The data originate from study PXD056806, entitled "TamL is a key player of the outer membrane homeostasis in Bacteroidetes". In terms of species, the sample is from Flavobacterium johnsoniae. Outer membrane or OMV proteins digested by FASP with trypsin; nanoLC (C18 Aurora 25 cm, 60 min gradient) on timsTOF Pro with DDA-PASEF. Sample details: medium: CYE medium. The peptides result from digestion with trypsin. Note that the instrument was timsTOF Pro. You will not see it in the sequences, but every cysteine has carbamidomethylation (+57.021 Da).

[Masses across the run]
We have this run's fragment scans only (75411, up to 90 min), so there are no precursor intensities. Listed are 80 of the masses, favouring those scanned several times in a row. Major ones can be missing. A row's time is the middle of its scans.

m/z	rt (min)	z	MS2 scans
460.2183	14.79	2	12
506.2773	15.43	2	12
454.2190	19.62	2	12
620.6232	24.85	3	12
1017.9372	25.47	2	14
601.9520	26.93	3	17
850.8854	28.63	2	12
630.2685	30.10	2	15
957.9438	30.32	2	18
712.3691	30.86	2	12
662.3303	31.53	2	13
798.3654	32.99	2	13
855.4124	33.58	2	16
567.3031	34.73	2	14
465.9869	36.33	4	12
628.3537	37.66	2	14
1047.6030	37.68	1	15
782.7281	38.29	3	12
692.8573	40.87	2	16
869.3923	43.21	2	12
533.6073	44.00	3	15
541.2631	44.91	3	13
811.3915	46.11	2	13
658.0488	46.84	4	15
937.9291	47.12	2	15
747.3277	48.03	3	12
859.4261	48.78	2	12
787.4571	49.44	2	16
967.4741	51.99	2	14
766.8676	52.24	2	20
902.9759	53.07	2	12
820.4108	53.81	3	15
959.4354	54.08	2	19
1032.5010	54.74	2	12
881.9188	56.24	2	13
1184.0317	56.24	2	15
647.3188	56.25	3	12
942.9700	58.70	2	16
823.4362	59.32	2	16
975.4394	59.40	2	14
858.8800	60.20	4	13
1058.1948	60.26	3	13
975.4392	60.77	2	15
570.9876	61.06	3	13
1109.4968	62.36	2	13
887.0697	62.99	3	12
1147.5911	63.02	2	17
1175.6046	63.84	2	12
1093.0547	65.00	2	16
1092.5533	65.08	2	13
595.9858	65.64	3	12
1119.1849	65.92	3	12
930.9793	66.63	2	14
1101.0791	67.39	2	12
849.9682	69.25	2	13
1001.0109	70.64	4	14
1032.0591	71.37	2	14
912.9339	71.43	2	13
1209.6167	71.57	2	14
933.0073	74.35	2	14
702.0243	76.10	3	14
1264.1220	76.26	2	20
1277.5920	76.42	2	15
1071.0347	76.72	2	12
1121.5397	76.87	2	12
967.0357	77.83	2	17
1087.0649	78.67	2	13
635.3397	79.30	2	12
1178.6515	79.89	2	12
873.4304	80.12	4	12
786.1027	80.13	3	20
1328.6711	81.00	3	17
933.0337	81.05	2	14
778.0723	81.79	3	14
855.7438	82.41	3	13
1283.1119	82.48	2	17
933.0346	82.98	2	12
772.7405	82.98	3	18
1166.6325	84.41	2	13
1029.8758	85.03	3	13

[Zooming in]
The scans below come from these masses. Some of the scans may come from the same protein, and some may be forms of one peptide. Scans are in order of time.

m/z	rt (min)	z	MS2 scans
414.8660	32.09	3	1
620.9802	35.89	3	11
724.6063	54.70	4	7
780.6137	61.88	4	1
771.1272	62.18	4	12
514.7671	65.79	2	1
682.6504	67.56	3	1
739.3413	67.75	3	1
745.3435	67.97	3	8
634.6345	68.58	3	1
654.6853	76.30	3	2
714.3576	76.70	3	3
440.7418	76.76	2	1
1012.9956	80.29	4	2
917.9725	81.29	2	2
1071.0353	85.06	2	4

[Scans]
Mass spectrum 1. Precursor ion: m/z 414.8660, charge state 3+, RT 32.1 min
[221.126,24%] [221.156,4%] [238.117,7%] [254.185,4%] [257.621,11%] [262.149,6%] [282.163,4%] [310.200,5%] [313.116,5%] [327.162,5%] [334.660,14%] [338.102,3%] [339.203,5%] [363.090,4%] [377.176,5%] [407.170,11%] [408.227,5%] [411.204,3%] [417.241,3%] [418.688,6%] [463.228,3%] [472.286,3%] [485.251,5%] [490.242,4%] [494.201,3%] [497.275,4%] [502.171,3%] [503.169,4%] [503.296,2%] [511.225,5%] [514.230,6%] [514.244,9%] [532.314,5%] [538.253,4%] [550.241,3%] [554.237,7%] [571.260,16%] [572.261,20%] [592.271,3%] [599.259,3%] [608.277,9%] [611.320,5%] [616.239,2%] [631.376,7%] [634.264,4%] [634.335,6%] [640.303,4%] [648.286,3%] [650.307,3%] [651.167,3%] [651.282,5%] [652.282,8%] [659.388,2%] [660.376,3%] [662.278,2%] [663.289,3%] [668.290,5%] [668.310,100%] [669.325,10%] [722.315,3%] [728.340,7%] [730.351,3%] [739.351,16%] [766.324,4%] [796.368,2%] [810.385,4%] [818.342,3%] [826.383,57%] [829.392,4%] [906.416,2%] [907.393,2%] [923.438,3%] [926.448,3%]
Sequences that fit:
  TFAPSAPGHDSR | very strong
Assigned peaks:
- 221.126: a(2)
- 257.621: y(4) 2+
- 262.149: y(2)
- 334.660: y(6) 2+
- 377.176: y(3)
- 407.170: internal PGHD
- 494.201: internal PGHDS
- 514.230: y(4)
- 554.237: y(5)-NH3
- 571.260: y(5)
- 650.307: y(6)-H2O
- 651.282: y(6)-NH3
- 668.310: y(6)
- 722.315: y(7)-NH3
- 739.351: y(7)
- 826.383: y(8)
- 906.416: y(9)-NH3
- 923.438: y(9)

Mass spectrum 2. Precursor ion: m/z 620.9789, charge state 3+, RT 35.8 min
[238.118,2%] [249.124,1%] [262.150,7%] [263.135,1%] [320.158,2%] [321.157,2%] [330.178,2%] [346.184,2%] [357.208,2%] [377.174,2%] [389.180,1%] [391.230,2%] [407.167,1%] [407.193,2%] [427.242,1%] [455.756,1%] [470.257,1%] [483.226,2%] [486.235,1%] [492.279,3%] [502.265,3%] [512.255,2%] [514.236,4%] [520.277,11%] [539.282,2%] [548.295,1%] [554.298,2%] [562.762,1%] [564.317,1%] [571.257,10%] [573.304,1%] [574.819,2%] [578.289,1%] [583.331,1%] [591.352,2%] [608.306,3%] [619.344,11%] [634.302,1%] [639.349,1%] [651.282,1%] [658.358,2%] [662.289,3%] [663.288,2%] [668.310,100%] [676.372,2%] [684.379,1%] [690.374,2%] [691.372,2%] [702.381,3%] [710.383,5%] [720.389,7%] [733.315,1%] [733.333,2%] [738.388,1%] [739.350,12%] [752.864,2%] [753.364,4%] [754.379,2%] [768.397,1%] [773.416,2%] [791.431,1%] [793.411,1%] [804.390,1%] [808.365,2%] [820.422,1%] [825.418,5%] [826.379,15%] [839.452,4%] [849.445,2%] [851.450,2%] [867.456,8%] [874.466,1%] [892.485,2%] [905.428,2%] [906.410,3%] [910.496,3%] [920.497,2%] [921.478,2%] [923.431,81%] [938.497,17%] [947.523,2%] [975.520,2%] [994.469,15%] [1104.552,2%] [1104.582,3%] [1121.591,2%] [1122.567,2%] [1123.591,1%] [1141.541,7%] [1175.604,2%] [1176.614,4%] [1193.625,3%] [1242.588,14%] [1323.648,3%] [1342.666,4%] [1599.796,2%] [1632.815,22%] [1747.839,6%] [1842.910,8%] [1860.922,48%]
Against scan 1, the neutral mass is about 618.34 Da heavier. Recurring here: that scan's y(2), y(3), y(4), y(5), y(6), y(7), y(8) and y(9).
Sequences that fit:
  IDKYVTFAPSAPGHDSR | very strong
Assigned peaks:
- 249.124: internal TF
- 262.150: y(2)
- 320.158: internal TFA
- 357.208: b(3)
- 377.174: y(3)
- 407.167: internal PGHD
- 407.193: internal DKY
- 492.279: a(4)
- 502.265: b(4)-H2O
- 514.236: y(4)
- 520.277: b(4)
- 562.762: y(11)-NH3 2+
- 571.257: y(5)
- 591.352: a(5)
- 619.344: b(5)
- 651.282: y(6)-NH3
- 668.310: y(6)
- 702.381: b(6)-H2O
- 720.389: b(6)
- 739.350: y(7)
- 752.864: y(14) 2+
- 808.365: y(8)-H2O
- 826.379: y(8)
- 849.445: b(7)-H2O
- 867.456: b(7)
- 905.428: y(9)-H2O
- 906.410: y(9)-NH3
- 910.496: a(8)
- 920.497: b(8)-H2O
- 921.478: b(8)-NH3
- 923.431: y(9)
- 938.497: b(8)
- 994.469: y(10)
- 1104.582: b(10)-H2O
- 1122.567: b(10)
- 1141.541: y(11)
- 1175.604: b(11)-H2O
- 1193.625: b(11)
- 1242.588: y(12)
- 1323.648: y(13)-H2O
- 1599.796: b(15)
- 1632.815: y(15)
- 1747.839: y(16)
- 1860.922: p

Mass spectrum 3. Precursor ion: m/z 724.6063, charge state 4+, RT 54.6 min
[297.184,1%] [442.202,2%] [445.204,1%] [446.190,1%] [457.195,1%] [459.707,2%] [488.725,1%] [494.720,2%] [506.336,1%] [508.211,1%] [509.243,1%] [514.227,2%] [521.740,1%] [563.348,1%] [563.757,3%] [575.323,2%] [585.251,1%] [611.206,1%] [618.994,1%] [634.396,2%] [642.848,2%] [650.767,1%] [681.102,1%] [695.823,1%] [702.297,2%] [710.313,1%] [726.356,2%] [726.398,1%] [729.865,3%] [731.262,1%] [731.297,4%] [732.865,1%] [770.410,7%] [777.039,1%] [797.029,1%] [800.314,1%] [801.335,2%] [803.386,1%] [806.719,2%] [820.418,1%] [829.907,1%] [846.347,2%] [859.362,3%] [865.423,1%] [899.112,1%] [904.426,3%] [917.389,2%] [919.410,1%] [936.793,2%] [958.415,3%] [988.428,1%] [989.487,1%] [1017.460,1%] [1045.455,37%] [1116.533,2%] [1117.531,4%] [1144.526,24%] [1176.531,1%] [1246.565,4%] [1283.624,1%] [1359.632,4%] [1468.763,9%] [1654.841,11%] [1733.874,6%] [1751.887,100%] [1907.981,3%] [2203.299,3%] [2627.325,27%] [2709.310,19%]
Sequences that fit:
  SVSGDREDAAGVPDAPSHFQHTAGLVFK | very strong
Assigned peaks:
- 446.190: b(5)
- 494.720: b(10) 2+
- 506.336: y(4)
- 514.227: b(11)-H2O 2+
- 563.348: y(5)
- 563.757: b(12)-H2O 2+
- 634.396: y(6)
- 642.848: y(11) 2+
- 770.410: y(14) 2+
- 846.347: b(8)
- 917.389: b(9)
- 936.793: y(27) 3+
- 988.428: b(10)
- 1017.460: a(11)
- 1045.455: b(11)
- 1116.533: a(12)
- 1144.526: b(12)
- 1468.763: y(13)
- 1654.841: y(15)
- 1733.874: y(16)-H2O
- 1751.887: y(16)
- 1907.981: y(18)
- 2709.310: y(26)

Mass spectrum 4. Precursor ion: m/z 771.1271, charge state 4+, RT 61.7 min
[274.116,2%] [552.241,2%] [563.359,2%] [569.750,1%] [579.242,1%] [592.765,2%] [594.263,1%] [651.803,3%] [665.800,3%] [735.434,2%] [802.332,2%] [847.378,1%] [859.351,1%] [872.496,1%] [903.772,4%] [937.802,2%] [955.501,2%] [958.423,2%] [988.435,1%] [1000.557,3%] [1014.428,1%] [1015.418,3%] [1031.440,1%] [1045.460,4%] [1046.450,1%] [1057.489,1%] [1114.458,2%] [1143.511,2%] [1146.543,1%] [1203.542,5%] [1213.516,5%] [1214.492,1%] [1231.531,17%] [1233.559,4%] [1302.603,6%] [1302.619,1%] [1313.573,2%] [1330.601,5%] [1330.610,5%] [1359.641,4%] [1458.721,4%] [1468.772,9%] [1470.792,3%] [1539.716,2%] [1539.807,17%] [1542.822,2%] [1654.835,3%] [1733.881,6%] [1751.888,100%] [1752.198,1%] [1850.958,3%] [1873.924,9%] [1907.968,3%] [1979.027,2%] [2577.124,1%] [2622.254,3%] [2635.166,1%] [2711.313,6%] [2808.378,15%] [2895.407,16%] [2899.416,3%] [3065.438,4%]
Compared with scan 3, the neutral mass is about 186.08 Da heavier. The peaks in common include that scan's y(5), y(13), y(15), y(16) and y(18). Moved by the same mass: scan 3's b(11) to 1231.531 (b(12) here), b(12) to 1330.601 (b(13) here), y(26) to 2895.407 (y(28) here).
Sequences that fit:
  WSVSGDREDAAGVPDAPSHFQHTAGLVFK | very strong
Assigned peaks:
- 274.116: b(2)
- 552.241: b(10) 2+
- 563.359: y(5)
- 579.242: b(11)-NH3 2+
- 665.800: b(13) 2+
- 735.434: y(7)
- 847.378: b(17)-NH3 2+
- 872.496: y(8)
- 903.772: y(26) 3+
- 1000.557: y(9)
- 1014.428: b(9)-H2O
- 1015.418: b(9)-NH3
- 1203.542: a(12)
- 1213.516: b(12)-H2O
- 1214.492: b(12)-NH3
- 1231.531: b(12)
- 1302.603: a(13)
- 1302.619: y(25)-H2O 2+
- 1313.573: b(13)-NH3
- 1330.601: b(13)
- 1468.772: y(13)
- 1539.807: y(14)
- 1654.835: y(15)
- 1733.881: y(16)-H2O
- 1751.888: y(16)
- 1850.958: y(17)
- 1907.968: y(18)
- 1979.027: y(19)
- 2622.254: y(25)
- 2808.378: y(27)
- 2895.407: y(28)

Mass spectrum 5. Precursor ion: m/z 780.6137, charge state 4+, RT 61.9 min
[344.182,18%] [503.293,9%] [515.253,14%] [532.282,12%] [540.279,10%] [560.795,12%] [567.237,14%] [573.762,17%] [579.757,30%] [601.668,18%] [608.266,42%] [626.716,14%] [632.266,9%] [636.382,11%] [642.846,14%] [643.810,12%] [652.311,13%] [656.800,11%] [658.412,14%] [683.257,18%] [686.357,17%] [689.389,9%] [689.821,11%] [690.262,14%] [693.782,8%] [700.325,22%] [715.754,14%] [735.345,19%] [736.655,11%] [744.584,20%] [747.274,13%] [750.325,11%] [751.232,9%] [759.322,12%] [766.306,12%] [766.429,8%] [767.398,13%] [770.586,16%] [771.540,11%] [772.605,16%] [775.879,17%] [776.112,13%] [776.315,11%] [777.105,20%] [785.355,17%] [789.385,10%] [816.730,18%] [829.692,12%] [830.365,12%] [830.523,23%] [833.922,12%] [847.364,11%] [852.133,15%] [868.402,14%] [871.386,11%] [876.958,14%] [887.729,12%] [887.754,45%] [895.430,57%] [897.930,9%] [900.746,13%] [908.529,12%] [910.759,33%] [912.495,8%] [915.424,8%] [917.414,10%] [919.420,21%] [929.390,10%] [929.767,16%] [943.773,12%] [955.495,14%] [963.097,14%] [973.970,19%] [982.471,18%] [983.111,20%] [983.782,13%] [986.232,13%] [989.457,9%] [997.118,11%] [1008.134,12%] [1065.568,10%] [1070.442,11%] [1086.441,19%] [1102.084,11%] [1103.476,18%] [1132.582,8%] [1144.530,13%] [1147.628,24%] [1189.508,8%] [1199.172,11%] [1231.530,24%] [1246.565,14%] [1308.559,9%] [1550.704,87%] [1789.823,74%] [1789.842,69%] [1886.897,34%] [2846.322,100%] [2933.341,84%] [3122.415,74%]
Sequences that fit:
  WSVSGDREDAAGVPDAPSHFQHTAGLVFK and a calcium ion in place of two protons (+37.947 Da), position not fixed by the fragments | weak
Assigned peaks:
- 632.266: b(6)
- 642.846: y(11) 2+
- 656.800: b(13)-H2O 2+
- 686.357: y(12) 2+
- 776.112: p-H2O 4+
- 868.402: y(24) 3+
- 895.430: y(16) 2+
- 917.414: b(8)
- 1086.441: b(10)-NH3
- 1103.476: b(10)
- 1147.628: y(10)
- 1231.530: b(12)
- 1789.842: y(16)
- 2846.322: y(27)
- 2933.341: y(28)

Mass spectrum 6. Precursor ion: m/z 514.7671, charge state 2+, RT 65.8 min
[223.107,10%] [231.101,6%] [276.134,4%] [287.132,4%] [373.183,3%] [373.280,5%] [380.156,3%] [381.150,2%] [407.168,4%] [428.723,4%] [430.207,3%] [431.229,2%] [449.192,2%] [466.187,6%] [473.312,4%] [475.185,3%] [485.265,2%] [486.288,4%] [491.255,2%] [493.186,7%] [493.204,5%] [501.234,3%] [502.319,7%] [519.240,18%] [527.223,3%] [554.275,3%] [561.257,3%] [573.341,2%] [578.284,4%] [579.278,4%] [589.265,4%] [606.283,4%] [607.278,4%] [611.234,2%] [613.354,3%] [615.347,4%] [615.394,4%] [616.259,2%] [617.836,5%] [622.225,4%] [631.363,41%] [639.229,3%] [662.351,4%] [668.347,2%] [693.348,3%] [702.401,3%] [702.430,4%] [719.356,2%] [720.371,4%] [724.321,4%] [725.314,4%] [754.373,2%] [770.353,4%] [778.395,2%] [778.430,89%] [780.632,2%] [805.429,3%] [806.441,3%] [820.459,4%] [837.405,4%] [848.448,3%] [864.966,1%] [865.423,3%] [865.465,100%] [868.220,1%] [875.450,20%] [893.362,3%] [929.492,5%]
Sequences that fit:
  YSFQ(+0.98)ELIK | very strong
Assigned peaks:
- 223.107: a(2)
- 373.280: y(3)
- 380.156: b(3)-H2O
- 502.319: y(4)
- 519.240: internal FQ(+0.98)EL
- 613.354: y(5)-H2O
- 631.363: y(5)
- 639.229: b(5)-NH3
- 778.430: y(6)
- 848.448: y(7)-NH3
- 865.465: y(7)

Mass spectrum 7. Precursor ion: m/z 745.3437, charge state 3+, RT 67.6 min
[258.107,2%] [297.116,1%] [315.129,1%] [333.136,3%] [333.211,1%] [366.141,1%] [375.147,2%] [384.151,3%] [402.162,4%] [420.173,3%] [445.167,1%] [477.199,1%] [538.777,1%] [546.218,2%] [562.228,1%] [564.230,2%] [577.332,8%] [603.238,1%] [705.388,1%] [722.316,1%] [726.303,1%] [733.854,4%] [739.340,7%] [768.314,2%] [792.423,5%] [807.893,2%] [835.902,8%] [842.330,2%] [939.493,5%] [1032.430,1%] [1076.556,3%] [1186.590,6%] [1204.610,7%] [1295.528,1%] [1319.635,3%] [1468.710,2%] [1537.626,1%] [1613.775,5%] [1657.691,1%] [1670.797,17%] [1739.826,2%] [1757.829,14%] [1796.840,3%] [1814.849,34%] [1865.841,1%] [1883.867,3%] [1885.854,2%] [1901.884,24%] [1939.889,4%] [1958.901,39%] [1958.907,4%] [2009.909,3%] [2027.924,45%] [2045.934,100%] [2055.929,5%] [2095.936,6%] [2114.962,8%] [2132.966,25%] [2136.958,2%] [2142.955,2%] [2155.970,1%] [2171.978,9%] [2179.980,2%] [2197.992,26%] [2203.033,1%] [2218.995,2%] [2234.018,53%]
Sequences that fit:
  TSSGSGSGFFDQHFSQPFSVK | very strong
Assigned peaks:
- 258.107: b(3)-H2O
- 315.129: b(4)-H2O
- 333.136: b(4)
- 333.211: y(3)
- 402.162: b(5)-H2O
- 420.173: b(5)
- 477.199: b(6)
- 538.777: y(9) 2+
- 546.218: b(7)-H2O
- 564.230: b(7)
- 577.332: y(5)
- 603.238: b(8)-H2O
- 705.388: y(6)
- 733.854: y(12) 2+
- 739.340: p-H2O 3+
- 768.314: b(9)
- 792.423: y(7)
- 835.902: y(14) 2+
- 939.493: y(8)
- 1076.556: y(9)
- 1186.590: y(10)-H2O
- 1204.610: y(10)
- 1295.528: b(13)
- 1319.635: y(11)
- 1613.775: y(13)
- 1657.691: b(16)
- 1670.797: y(14)
- 1739.826: y(15)-H2O
- 1757.829: y(15)
- 1796.840: y(16)-H2O
- 1814.849: y(16)
- 1883.867: y(17)-H2O
- 1901.884: y(17)
- 1958.901: y(18)
- 2027.924: y(19)-H2O
- 2045.934: y(19)
- 2114.962: y(20)-H2O
- 2132.966: y(20)
- 2234.018: p

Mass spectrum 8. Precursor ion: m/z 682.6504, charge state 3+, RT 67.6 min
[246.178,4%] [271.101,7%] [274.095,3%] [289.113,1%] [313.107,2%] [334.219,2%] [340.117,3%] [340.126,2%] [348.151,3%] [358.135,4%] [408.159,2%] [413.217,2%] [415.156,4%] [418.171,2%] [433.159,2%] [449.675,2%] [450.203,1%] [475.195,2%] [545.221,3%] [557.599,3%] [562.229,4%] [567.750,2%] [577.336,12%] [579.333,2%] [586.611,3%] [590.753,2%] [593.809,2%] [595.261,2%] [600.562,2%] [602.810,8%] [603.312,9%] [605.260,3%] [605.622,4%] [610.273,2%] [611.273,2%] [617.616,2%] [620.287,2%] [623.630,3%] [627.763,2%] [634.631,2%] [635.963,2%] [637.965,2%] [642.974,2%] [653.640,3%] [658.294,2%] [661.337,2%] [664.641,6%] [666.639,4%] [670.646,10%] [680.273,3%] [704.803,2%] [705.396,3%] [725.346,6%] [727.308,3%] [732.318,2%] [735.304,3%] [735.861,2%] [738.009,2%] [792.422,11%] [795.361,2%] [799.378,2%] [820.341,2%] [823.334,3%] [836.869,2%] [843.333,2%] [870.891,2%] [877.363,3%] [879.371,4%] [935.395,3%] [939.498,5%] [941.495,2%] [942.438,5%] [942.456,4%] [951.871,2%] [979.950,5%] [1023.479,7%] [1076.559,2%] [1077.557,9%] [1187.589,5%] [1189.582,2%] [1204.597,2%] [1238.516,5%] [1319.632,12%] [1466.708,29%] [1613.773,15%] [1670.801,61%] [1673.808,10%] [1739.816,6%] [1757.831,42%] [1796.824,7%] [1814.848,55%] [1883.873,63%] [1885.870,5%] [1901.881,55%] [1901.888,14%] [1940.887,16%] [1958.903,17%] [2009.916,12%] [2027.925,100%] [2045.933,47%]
Compared with scan 7, the neutral mass is about 188.08 Da lighter. The peaks in common include scan 7's y(10), y(11), y(13), y(14), y(15), y(16), y(17) and y(18). Moved by the same mass: that scan's b(6) to 289.113 (b(4) here).
Sequences that fit:
  SGSGSGFFDQHFSQPFSVK | very strong
Assigned peaks:
- 246.178: y(2)
- 271.101: b(4)-H2O
- 289.113: b(4)
- 358.135: b(5)-H2O
- 415.156: b(6)-H2O
- 545.221: b(11)-H2O 2+
- 562.229: b(7)-H2O
- 577.336: y(5)
- 593.809: y(10)-H2O 2+
- 602.810: y(10) 2+
- 603.312: y(10) 2+ 13C
- 605.622: y(16) 3+
- 627.763: b(12) 2+
- 634.631: y(17) 3+
- 653.640: y(18) 3+
- 705.396: y(6)
- 725.346: y(12)-NH3 2+
- 727.308: b(8)
- 735.304: b(14) 2+
- 792.422: y(7)
- 870.891: y(15)-NH3 2+
- 939.498: y(8)
- 942.438: y(17)-H2O 2+
- 979.950: y(18) 2+
- 1076.559: y(9)
- 1187.589: y(10)-NH3
- 1204.597: y(10)
- 1319.632: y(11)
- 1466.708: y(12)
- 1613.773: y(13)
- 1670.801: y(14)
- 1739.816: y(15)-H2O
- 1757.831: y(15)
- 1796.824: y(16)-H2O
- 1814.848: y(16)
- 1883.873: y(17)-H2O
- 1901.881: y(17)
- 1940.887: y(18)-H2O
- 1958.903: y(18)
- 2045.933: p

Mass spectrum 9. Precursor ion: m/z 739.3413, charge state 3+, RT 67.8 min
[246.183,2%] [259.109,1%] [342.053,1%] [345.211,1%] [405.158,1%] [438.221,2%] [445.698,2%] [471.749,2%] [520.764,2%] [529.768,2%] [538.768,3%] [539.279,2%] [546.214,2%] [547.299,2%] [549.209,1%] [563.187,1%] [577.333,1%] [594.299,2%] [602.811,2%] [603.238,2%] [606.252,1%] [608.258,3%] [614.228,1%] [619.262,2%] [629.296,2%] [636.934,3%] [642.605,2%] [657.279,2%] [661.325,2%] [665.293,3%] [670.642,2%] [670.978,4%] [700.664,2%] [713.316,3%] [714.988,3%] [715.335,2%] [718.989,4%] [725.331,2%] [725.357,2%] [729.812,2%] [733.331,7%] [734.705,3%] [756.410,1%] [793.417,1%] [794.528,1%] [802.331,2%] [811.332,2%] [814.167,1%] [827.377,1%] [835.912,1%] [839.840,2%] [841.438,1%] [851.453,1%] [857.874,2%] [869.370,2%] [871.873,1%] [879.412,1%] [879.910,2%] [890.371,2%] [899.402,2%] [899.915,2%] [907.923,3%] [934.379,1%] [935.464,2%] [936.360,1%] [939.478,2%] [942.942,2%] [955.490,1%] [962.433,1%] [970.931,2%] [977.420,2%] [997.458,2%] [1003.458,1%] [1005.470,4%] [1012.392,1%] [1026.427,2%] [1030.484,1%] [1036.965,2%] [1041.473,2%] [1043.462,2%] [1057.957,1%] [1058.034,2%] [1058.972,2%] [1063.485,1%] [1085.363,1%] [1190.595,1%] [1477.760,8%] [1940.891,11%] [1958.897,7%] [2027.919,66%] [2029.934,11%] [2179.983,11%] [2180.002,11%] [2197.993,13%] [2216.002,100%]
Sequences that fit:
  TSSGS(-18.01)GSGFFDQHFSQPFSVK | very weak
  T(-18.01)SSGSGSGFFDQHFSQPFSVK | very weak
  TSS(-18.01)GSGSGFFDQHFSQPFSVK | very weak
  TS(-18.01)SGSGSGFFDQHFSQPFSVK | very weak
Assigned peaks under the best match:
- 246.183: y(2)
- 529.768: y(9)-H2O 2+
- 546.214: b(7)
- 577.333: y(5)
- 594.299: y(10)-NH3 2+
- 602.811: y(10) 2+
- 603.238: b(8)
- 725.331: y(12)-NH3 2+
- 733.331: p-H2O 3+
- 811.332: b(16)-H2O 2+
- 827.377: y(14)-NH3 2+
- 835.912: y(14) 2+
- 879.412: y(15) 2+
- 879.910: y(15) 2+ 13C
- 899.402: y(16)-NH3 2+
- 907.923: y(16) 2+
- 939.478: y(8)
- 962.433: y(18)-NH3 2+
- 970.931: y(18) 2+
- 977.420: b(19)-NH3 2+
- 1005.470: y(19)-H2O 2+
- 1012.392: b(11)
- 1940.891: y(18)
- 2027.919: y(19)
- 2216.002: p

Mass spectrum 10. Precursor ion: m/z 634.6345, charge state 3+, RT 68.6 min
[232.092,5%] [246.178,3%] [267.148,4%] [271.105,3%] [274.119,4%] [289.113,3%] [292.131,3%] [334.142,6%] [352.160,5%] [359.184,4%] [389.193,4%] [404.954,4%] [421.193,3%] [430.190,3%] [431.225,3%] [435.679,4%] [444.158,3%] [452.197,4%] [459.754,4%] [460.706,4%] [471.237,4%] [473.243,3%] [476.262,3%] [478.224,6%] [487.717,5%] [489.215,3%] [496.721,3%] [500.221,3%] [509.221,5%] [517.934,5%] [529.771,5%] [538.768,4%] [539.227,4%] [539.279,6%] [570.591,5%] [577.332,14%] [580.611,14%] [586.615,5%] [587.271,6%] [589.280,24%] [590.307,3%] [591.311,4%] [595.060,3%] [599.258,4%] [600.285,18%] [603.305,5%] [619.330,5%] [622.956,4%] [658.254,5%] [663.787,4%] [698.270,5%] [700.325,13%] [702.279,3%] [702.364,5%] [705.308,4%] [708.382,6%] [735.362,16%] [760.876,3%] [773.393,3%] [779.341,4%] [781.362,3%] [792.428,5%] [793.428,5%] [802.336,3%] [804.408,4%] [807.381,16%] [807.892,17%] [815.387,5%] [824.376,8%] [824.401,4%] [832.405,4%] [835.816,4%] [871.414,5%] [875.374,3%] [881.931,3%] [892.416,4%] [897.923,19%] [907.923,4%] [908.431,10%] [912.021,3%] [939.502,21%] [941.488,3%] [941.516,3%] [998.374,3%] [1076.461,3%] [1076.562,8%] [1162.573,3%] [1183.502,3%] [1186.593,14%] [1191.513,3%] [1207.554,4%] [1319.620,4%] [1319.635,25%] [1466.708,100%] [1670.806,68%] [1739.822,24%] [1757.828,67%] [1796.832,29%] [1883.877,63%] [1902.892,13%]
Against scan 8, this peptide measures about 144.05 Da lighter. Shared peaks include scan 8's y(5), y(7), y(8), y(9), y(11), y(12), y(14) and y(15). Moved by the same mass, divided by the ion's charge: that scan's y(17) 3+ to 586.615 (y(15) 3+ here), y(18) 2+ to 907.923 (y(16) 2+ here).
Sequences that fit:
  SGSGFFDQHFSQPFSVK | very strong
Assigned peaks:
- 232.092: b(3)
- 246.178: y(2)
- 271.105: b(4)-H2O
- 274.119: internal SGF-H2O
- 289.113: b(4)
- 292.131: internal SGF
- 431.225: internal PFSV
- 500.221: internal QHFS
- 529.771: y(9)-H2O 2+
- 577.332: y(5)
- 586.615: y(15) 3+
- 599.258: b(11) 2+
- 698.270: b(7)
- 792.428: y(7)
- 807.381: y(13) 2+
- 907.923: y(16) 2+
- 939.502: y(8)
- 1076.562: y(9)
- 1186.593: y(10)-H2O
- 1319.635: y(11)
- 1466.708: y(12)
- 1670.806: y(14)
- 1739.822: y(15)-H2O
- 1757.828: y(15)
- 1796.832: y(16)-H2O

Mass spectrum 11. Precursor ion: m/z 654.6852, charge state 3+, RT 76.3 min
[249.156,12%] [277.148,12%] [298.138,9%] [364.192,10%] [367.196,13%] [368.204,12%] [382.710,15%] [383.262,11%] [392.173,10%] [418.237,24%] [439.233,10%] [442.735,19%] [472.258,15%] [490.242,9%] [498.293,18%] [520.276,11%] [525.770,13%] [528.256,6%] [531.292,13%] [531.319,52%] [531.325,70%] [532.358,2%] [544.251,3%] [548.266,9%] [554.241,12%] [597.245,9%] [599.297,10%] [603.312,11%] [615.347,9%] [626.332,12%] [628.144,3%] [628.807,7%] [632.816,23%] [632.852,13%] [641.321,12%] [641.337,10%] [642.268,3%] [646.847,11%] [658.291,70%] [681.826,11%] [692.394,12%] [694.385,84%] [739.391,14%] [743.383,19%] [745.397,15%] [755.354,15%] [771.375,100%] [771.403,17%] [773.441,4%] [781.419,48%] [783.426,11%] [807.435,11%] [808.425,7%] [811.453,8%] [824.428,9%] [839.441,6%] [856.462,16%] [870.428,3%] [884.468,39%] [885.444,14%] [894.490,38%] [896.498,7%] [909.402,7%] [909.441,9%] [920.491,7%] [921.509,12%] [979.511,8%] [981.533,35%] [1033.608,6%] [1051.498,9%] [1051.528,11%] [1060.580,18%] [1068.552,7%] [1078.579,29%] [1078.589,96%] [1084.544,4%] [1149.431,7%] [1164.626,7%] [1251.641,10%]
Sequences that fit:
  KDNWNILPSLSYIGVSR | very strong
Assigned peaks:
- 418.237: y(4)
- 442.735: b(7) 2+
- 525.770: b(9)-H2O 2+
- 528.256: internal NWNI
- 531.292: y(10)-NH3 2+
- 531.325: y(5)
- 544.251: b(4)
- 626.332: b(11)-NH3 2+
- 658.291: b(5)
- 694.385: y(6)
- 743.383: a(6)
- 771.375: b(6)
- 781.419: y(7)
- 856.462: a(7)
- 884.468: b(7)
- 894.490: y(8)
- 981.533: b(8)
- 1051.528: b(9)-NH3
- 1060.580: y(10)-H2O
- 1068.552: b(9)
- 1078.589: y(10)
- 1164.626: b(10)-NH3
- 1251.641: b(11)-NH3

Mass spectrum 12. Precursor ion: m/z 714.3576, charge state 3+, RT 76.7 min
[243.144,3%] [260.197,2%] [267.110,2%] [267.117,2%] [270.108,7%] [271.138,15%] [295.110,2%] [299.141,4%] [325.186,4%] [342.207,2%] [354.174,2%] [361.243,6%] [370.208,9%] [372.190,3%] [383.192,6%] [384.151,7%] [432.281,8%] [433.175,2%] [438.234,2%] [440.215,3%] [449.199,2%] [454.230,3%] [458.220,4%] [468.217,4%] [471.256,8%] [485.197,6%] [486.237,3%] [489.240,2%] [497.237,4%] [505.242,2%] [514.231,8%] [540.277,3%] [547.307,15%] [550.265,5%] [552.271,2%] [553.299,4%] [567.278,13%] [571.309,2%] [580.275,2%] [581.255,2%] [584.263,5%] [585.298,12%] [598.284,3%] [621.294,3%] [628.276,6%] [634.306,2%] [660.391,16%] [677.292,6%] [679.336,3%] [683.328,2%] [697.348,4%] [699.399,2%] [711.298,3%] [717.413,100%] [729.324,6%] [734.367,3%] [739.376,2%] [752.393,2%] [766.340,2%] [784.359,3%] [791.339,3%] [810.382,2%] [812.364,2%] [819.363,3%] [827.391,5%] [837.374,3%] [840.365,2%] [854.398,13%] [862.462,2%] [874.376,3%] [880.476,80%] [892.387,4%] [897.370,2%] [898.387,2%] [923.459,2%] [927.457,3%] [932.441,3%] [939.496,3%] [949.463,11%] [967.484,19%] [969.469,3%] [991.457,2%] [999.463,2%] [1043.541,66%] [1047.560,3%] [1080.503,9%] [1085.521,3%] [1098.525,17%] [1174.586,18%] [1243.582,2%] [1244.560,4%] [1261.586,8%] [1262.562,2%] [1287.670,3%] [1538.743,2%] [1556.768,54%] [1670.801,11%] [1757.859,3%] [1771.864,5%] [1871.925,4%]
Sequences that fit:
  GNVVTNPGDLMYYGIDATIK | very strong
Assigned peaks:
- 243.144: a(3)
- 260.197: y(2)
- 267.117: internal MY-CO
- 270.108: internal PGD
- 271.138: b(3)
- 295.110: internal MY
- 361.243: y(3)
- 370.208: b(4)
- 383.192: internal PGDL
- 384.151: internal NPGD
- 432.281: y(4)
- 454.230: b(5)-NH3
- 471.256: b(5)
- 497.237: internal YYGI
- 514.231: internal PGDLM
- 547.307: y(5)
- 585.298: b(6)
- 660.391: y(6)
- 677.292: internal PGDLMY
- 699.399: y(7)-H2O
- 717.413: y(7)
- 739.376: b(8)
- 827.391: y(15)-NH3 2+
- 837.374: b(9)-NH3
- 854.398: b(9)
- 862.462: y(8)-H2O
- 880.476: y(8)
- 927.457: y(17)-NH3 2+
- 967.484: b(10)
- 1043.541: y(9)
- 1098.525: b(11)
- 1174.586: y(10)
- 1243.582: b(12)-H2O
- 1244.560: b(12)-NH3
- 1261.586: b(12)
- 1287.670: y(11)
- 1538.743: y(14)-H2O
- 1556.768: y(14)
- 1670.801: y(15)
- 1771.864: y(16)

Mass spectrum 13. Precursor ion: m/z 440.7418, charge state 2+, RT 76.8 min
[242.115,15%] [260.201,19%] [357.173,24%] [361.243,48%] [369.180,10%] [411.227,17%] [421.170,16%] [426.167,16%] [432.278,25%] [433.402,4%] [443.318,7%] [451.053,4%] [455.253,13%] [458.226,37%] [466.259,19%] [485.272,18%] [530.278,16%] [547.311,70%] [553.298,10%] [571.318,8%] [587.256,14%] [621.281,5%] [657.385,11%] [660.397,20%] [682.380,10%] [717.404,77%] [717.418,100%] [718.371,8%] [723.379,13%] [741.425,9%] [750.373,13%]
Against scan 12, the neutral mass is about 1260.58 Da lighter. The peaks in common include that scan's y(2), y(3), y(4), y(5), y(6) and y(7).
Sequences that fit:
  YGIDATIK | very strong
Assigned peaks:
- 260.201: y(2)
- 361.243: y(3)
- 432.278: y(4)
- 530.278: y(5)-NH3
- 547.311: y(5)
- 621.281: b(6)
- 660.397: y(6)
- 717.418: y(7)

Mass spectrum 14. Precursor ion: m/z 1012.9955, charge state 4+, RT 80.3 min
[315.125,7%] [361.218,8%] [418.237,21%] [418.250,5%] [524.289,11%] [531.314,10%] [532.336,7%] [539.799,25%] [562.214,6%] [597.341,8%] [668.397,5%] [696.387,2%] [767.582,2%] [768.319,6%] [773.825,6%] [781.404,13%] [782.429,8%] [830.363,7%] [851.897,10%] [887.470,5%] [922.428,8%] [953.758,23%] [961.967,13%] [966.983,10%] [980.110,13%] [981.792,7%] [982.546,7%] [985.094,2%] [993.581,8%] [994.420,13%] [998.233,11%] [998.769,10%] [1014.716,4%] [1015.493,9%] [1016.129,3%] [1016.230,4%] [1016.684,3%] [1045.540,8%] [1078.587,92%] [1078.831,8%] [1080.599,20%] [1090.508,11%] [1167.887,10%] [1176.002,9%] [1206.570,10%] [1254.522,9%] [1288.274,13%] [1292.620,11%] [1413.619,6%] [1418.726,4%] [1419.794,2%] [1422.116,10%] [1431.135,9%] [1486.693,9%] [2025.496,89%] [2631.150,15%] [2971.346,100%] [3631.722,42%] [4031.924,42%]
Against scan 11, this peptide measures about 2086.92 Da heavier. The peaks in common include that scan's y(4) and y(10). Shifted by that mass: that scan's b(4) to 2631.150 (b(24) here), b(7) to 2971.346 (b(27) here).
Sequences that fit:
  TSSGSGSGFFDQHFSQPFSVKDNWNILPSLSYIGVSR | weak
Assigned peaks:
- 315.125: b(4)-H2O
- 361.218: y(3)
- 418.237: y(4)
- 539.799: y(10) 2+
- 768.319: b(9)
- 1045.540: y(27) 3+
- 1078.587: y(10)
- 2631.150: b(24)
- 2971.346: b(27)
- 3631.722: b(33)

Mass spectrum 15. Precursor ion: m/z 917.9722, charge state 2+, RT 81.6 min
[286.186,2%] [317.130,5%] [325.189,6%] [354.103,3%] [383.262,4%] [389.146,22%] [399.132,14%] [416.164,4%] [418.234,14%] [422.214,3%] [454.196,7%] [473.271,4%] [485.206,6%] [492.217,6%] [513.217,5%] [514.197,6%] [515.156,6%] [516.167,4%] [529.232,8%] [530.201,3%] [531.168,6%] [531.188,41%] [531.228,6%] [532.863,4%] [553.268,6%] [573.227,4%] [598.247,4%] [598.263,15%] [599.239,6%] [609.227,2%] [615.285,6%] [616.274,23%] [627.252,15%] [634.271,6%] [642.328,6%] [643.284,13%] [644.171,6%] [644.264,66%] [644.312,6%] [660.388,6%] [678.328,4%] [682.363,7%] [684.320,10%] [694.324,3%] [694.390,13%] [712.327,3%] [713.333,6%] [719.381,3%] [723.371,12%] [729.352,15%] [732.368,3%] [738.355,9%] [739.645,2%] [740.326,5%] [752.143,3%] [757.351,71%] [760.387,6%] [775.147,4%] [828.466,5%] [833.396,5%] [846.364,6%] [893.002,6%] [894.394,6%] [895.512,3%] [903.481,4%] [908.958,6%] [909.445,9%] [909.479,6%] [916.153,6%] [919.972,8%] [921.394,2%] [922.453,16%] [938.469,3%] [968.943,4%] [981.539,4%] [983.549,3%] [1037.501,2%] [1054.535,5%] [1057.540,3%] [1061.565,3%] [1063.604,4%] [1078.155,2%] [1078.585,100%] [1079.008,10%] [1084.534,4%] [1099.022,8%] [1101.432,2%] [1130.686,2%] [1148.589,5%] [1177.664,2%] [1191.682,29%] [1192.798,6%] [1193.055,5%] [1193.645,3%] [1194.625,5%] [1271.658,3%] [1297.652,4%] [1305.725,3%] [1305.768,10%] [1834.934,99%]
Relative to scan 11, this peptide measures about 127.10 Da lighter. Shared peaks include that scan's y(4), y(6) and y(10). Moved by the same mass: that scan's b(5) to 531.188 (b(4) here), b(6) to 644.264 (b(5) here), b(7) to 757.351 (b(6) here).
Sequences that fit:
  DNWN(+0.98)ILPSLSYIGVSR | moderate
  DN(+0.98)WNILPSLSYIGVSR | very weak
Assigned peaks under the best match:
- 399.132: b(3)-NH3
- 416.164: b(3)
- 418.234: y(4)
- 531.188: b(4)
- 616.274: a(5)
- 627.252: b(5)-NH3
- 644.264: b(5)
- 694.390: y(6)
- 740.326: b(6)-NH3
- 757.351: b(6)
- 908.958: p-H2O 2+
- 909.445: p-NH3 2+
- 981.539: y(9)
- 1037.501: b(9)-NH3
- 1054.535: b(9)
- 1061.565: y(10)-NH3
- 1078.585: y(10)
- 1191.682: y(11)
- 1834.934: p

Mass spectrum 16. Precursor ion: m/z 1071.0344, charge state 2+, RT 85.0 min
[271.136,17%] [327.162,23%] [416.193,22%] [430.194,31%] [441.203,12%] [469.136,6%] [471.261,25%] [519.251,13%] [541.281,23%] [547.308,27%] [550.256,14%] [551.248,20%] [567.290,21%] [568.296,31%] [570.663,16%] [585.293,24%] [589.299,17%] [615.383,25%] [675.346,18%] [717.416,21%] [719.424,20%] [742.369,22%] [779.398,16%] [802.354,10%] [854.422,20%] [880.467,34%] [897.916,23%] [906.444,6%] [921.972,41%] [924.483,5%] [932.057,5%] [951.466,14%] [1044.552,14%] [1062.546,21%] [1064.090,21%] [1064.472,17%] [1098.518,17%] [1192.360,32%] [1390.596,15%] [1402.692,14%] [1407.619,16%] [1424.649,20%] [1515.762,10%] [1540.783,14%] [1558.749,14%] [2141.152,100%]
The same neutral mass as scan 12, in a different charge state, but 8 min later. Recurring here: that scan's b(3), b(5), b(6), b(11), y(5), y(7) and y(8).
Sequences that fit:
  GNVVTNPGDLMYYGIDATIK | strong
Assigned peaks:
- 271.136: b(3)
- 471.261: b(5)
- 547.308: y(5)
- 567.290: b(6)-H2O
- 585.293: b(6)
- 717.416: y(7)
- 880.467: y(8)
- 1098.518: b(11)
- 1402.692: y(12)
- 1407.619: b(13)-NH3
- 1424.649: b(13)

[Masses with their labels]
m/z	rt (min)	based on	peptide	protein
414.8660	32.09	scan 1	TFAPSAPGHDSR	OmpA/MotB domain protein (A5FM39)
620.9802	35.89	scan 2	IDKYVTFAPSAPGHDSR	OmpA/MotB domain protein (A5FM39)
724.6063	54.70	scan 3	SVSGDREDAAGVPDAPSHFQHTAGLVFK	OmpA/MotB domain protein (A5FM39)
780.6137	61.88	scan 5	WSVSGDREDAAGVPDAPSHFQHTAGLVFK with a calcium ion in place of two protons (+37.947 Da) (unlocalised) (only a guess)	OmpA/MotB domain protein (A5FM39), if the peptide is right
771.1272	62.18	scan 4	WSVSGDREDAAGVPDAPSHFQHTAGLVFK	OmpA/MotB domain protein (A5FM39)
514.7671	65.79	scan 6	YSFQ(+0.98)ELIK	OmpA/MotB domain protein (A5FM39)
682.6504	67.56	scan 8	SGSGSGFFDQHFSQPFSVK	OmpA/MotB domain protein (A5FM39)
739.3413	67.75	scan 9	TSSGS(-18.01)GSGFFDQHFSQPFSVK (site uncertain)	OmpA/MotB domain protein (A5FM39)
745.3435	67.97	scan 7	TSSGSGSGFFDQHFSQPFSVK	OmpA/MotB domain protein (A5FM39)
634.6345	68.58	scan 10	SGSGFFDQHFSQPFSVK	OmpA/MotB domain protein (A5FM39)
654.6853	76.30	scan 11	KDNWNILPSLSYIGVSR	OmpA/MotB domain protein (A5FM39)
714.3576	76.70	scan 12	GNVVTNPGDLMYYGIDATIK	OmpA/MotB domain protein (A5FM39)
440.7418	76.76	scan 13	YGIDATIK	OmpA/MotB domain protein (A5FM39)
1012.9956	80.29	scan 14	TSSGSGSGFFDQHFSQPFSVKDNWNILPSLSYIGVSR (uncertain)	OmpA/MotB domain protein (A5FM39), if the peptide is right
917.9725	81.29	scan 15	DNWN(+0.98)ILPSLSYIGVSR (site uncertain)	OmpA/MotB domain protein (A5FM39)
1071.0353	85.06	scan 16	GNVVTNPGDLMYYGIDATIK	OmpA/MotB domain protein (A5FM39)

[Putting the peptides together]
- Scans 1, 2, 3, 4, 6, 7, 8, 9, 10, 11, 12, 13, 15 and 16: 12 peptides of OmpA/MotB domain protein (Fjoh_0697, A5FM39). These scans cover residues 41-77, 94-138 and 187-215 of its 487 residues. Scans 5 and 14 may belong here too.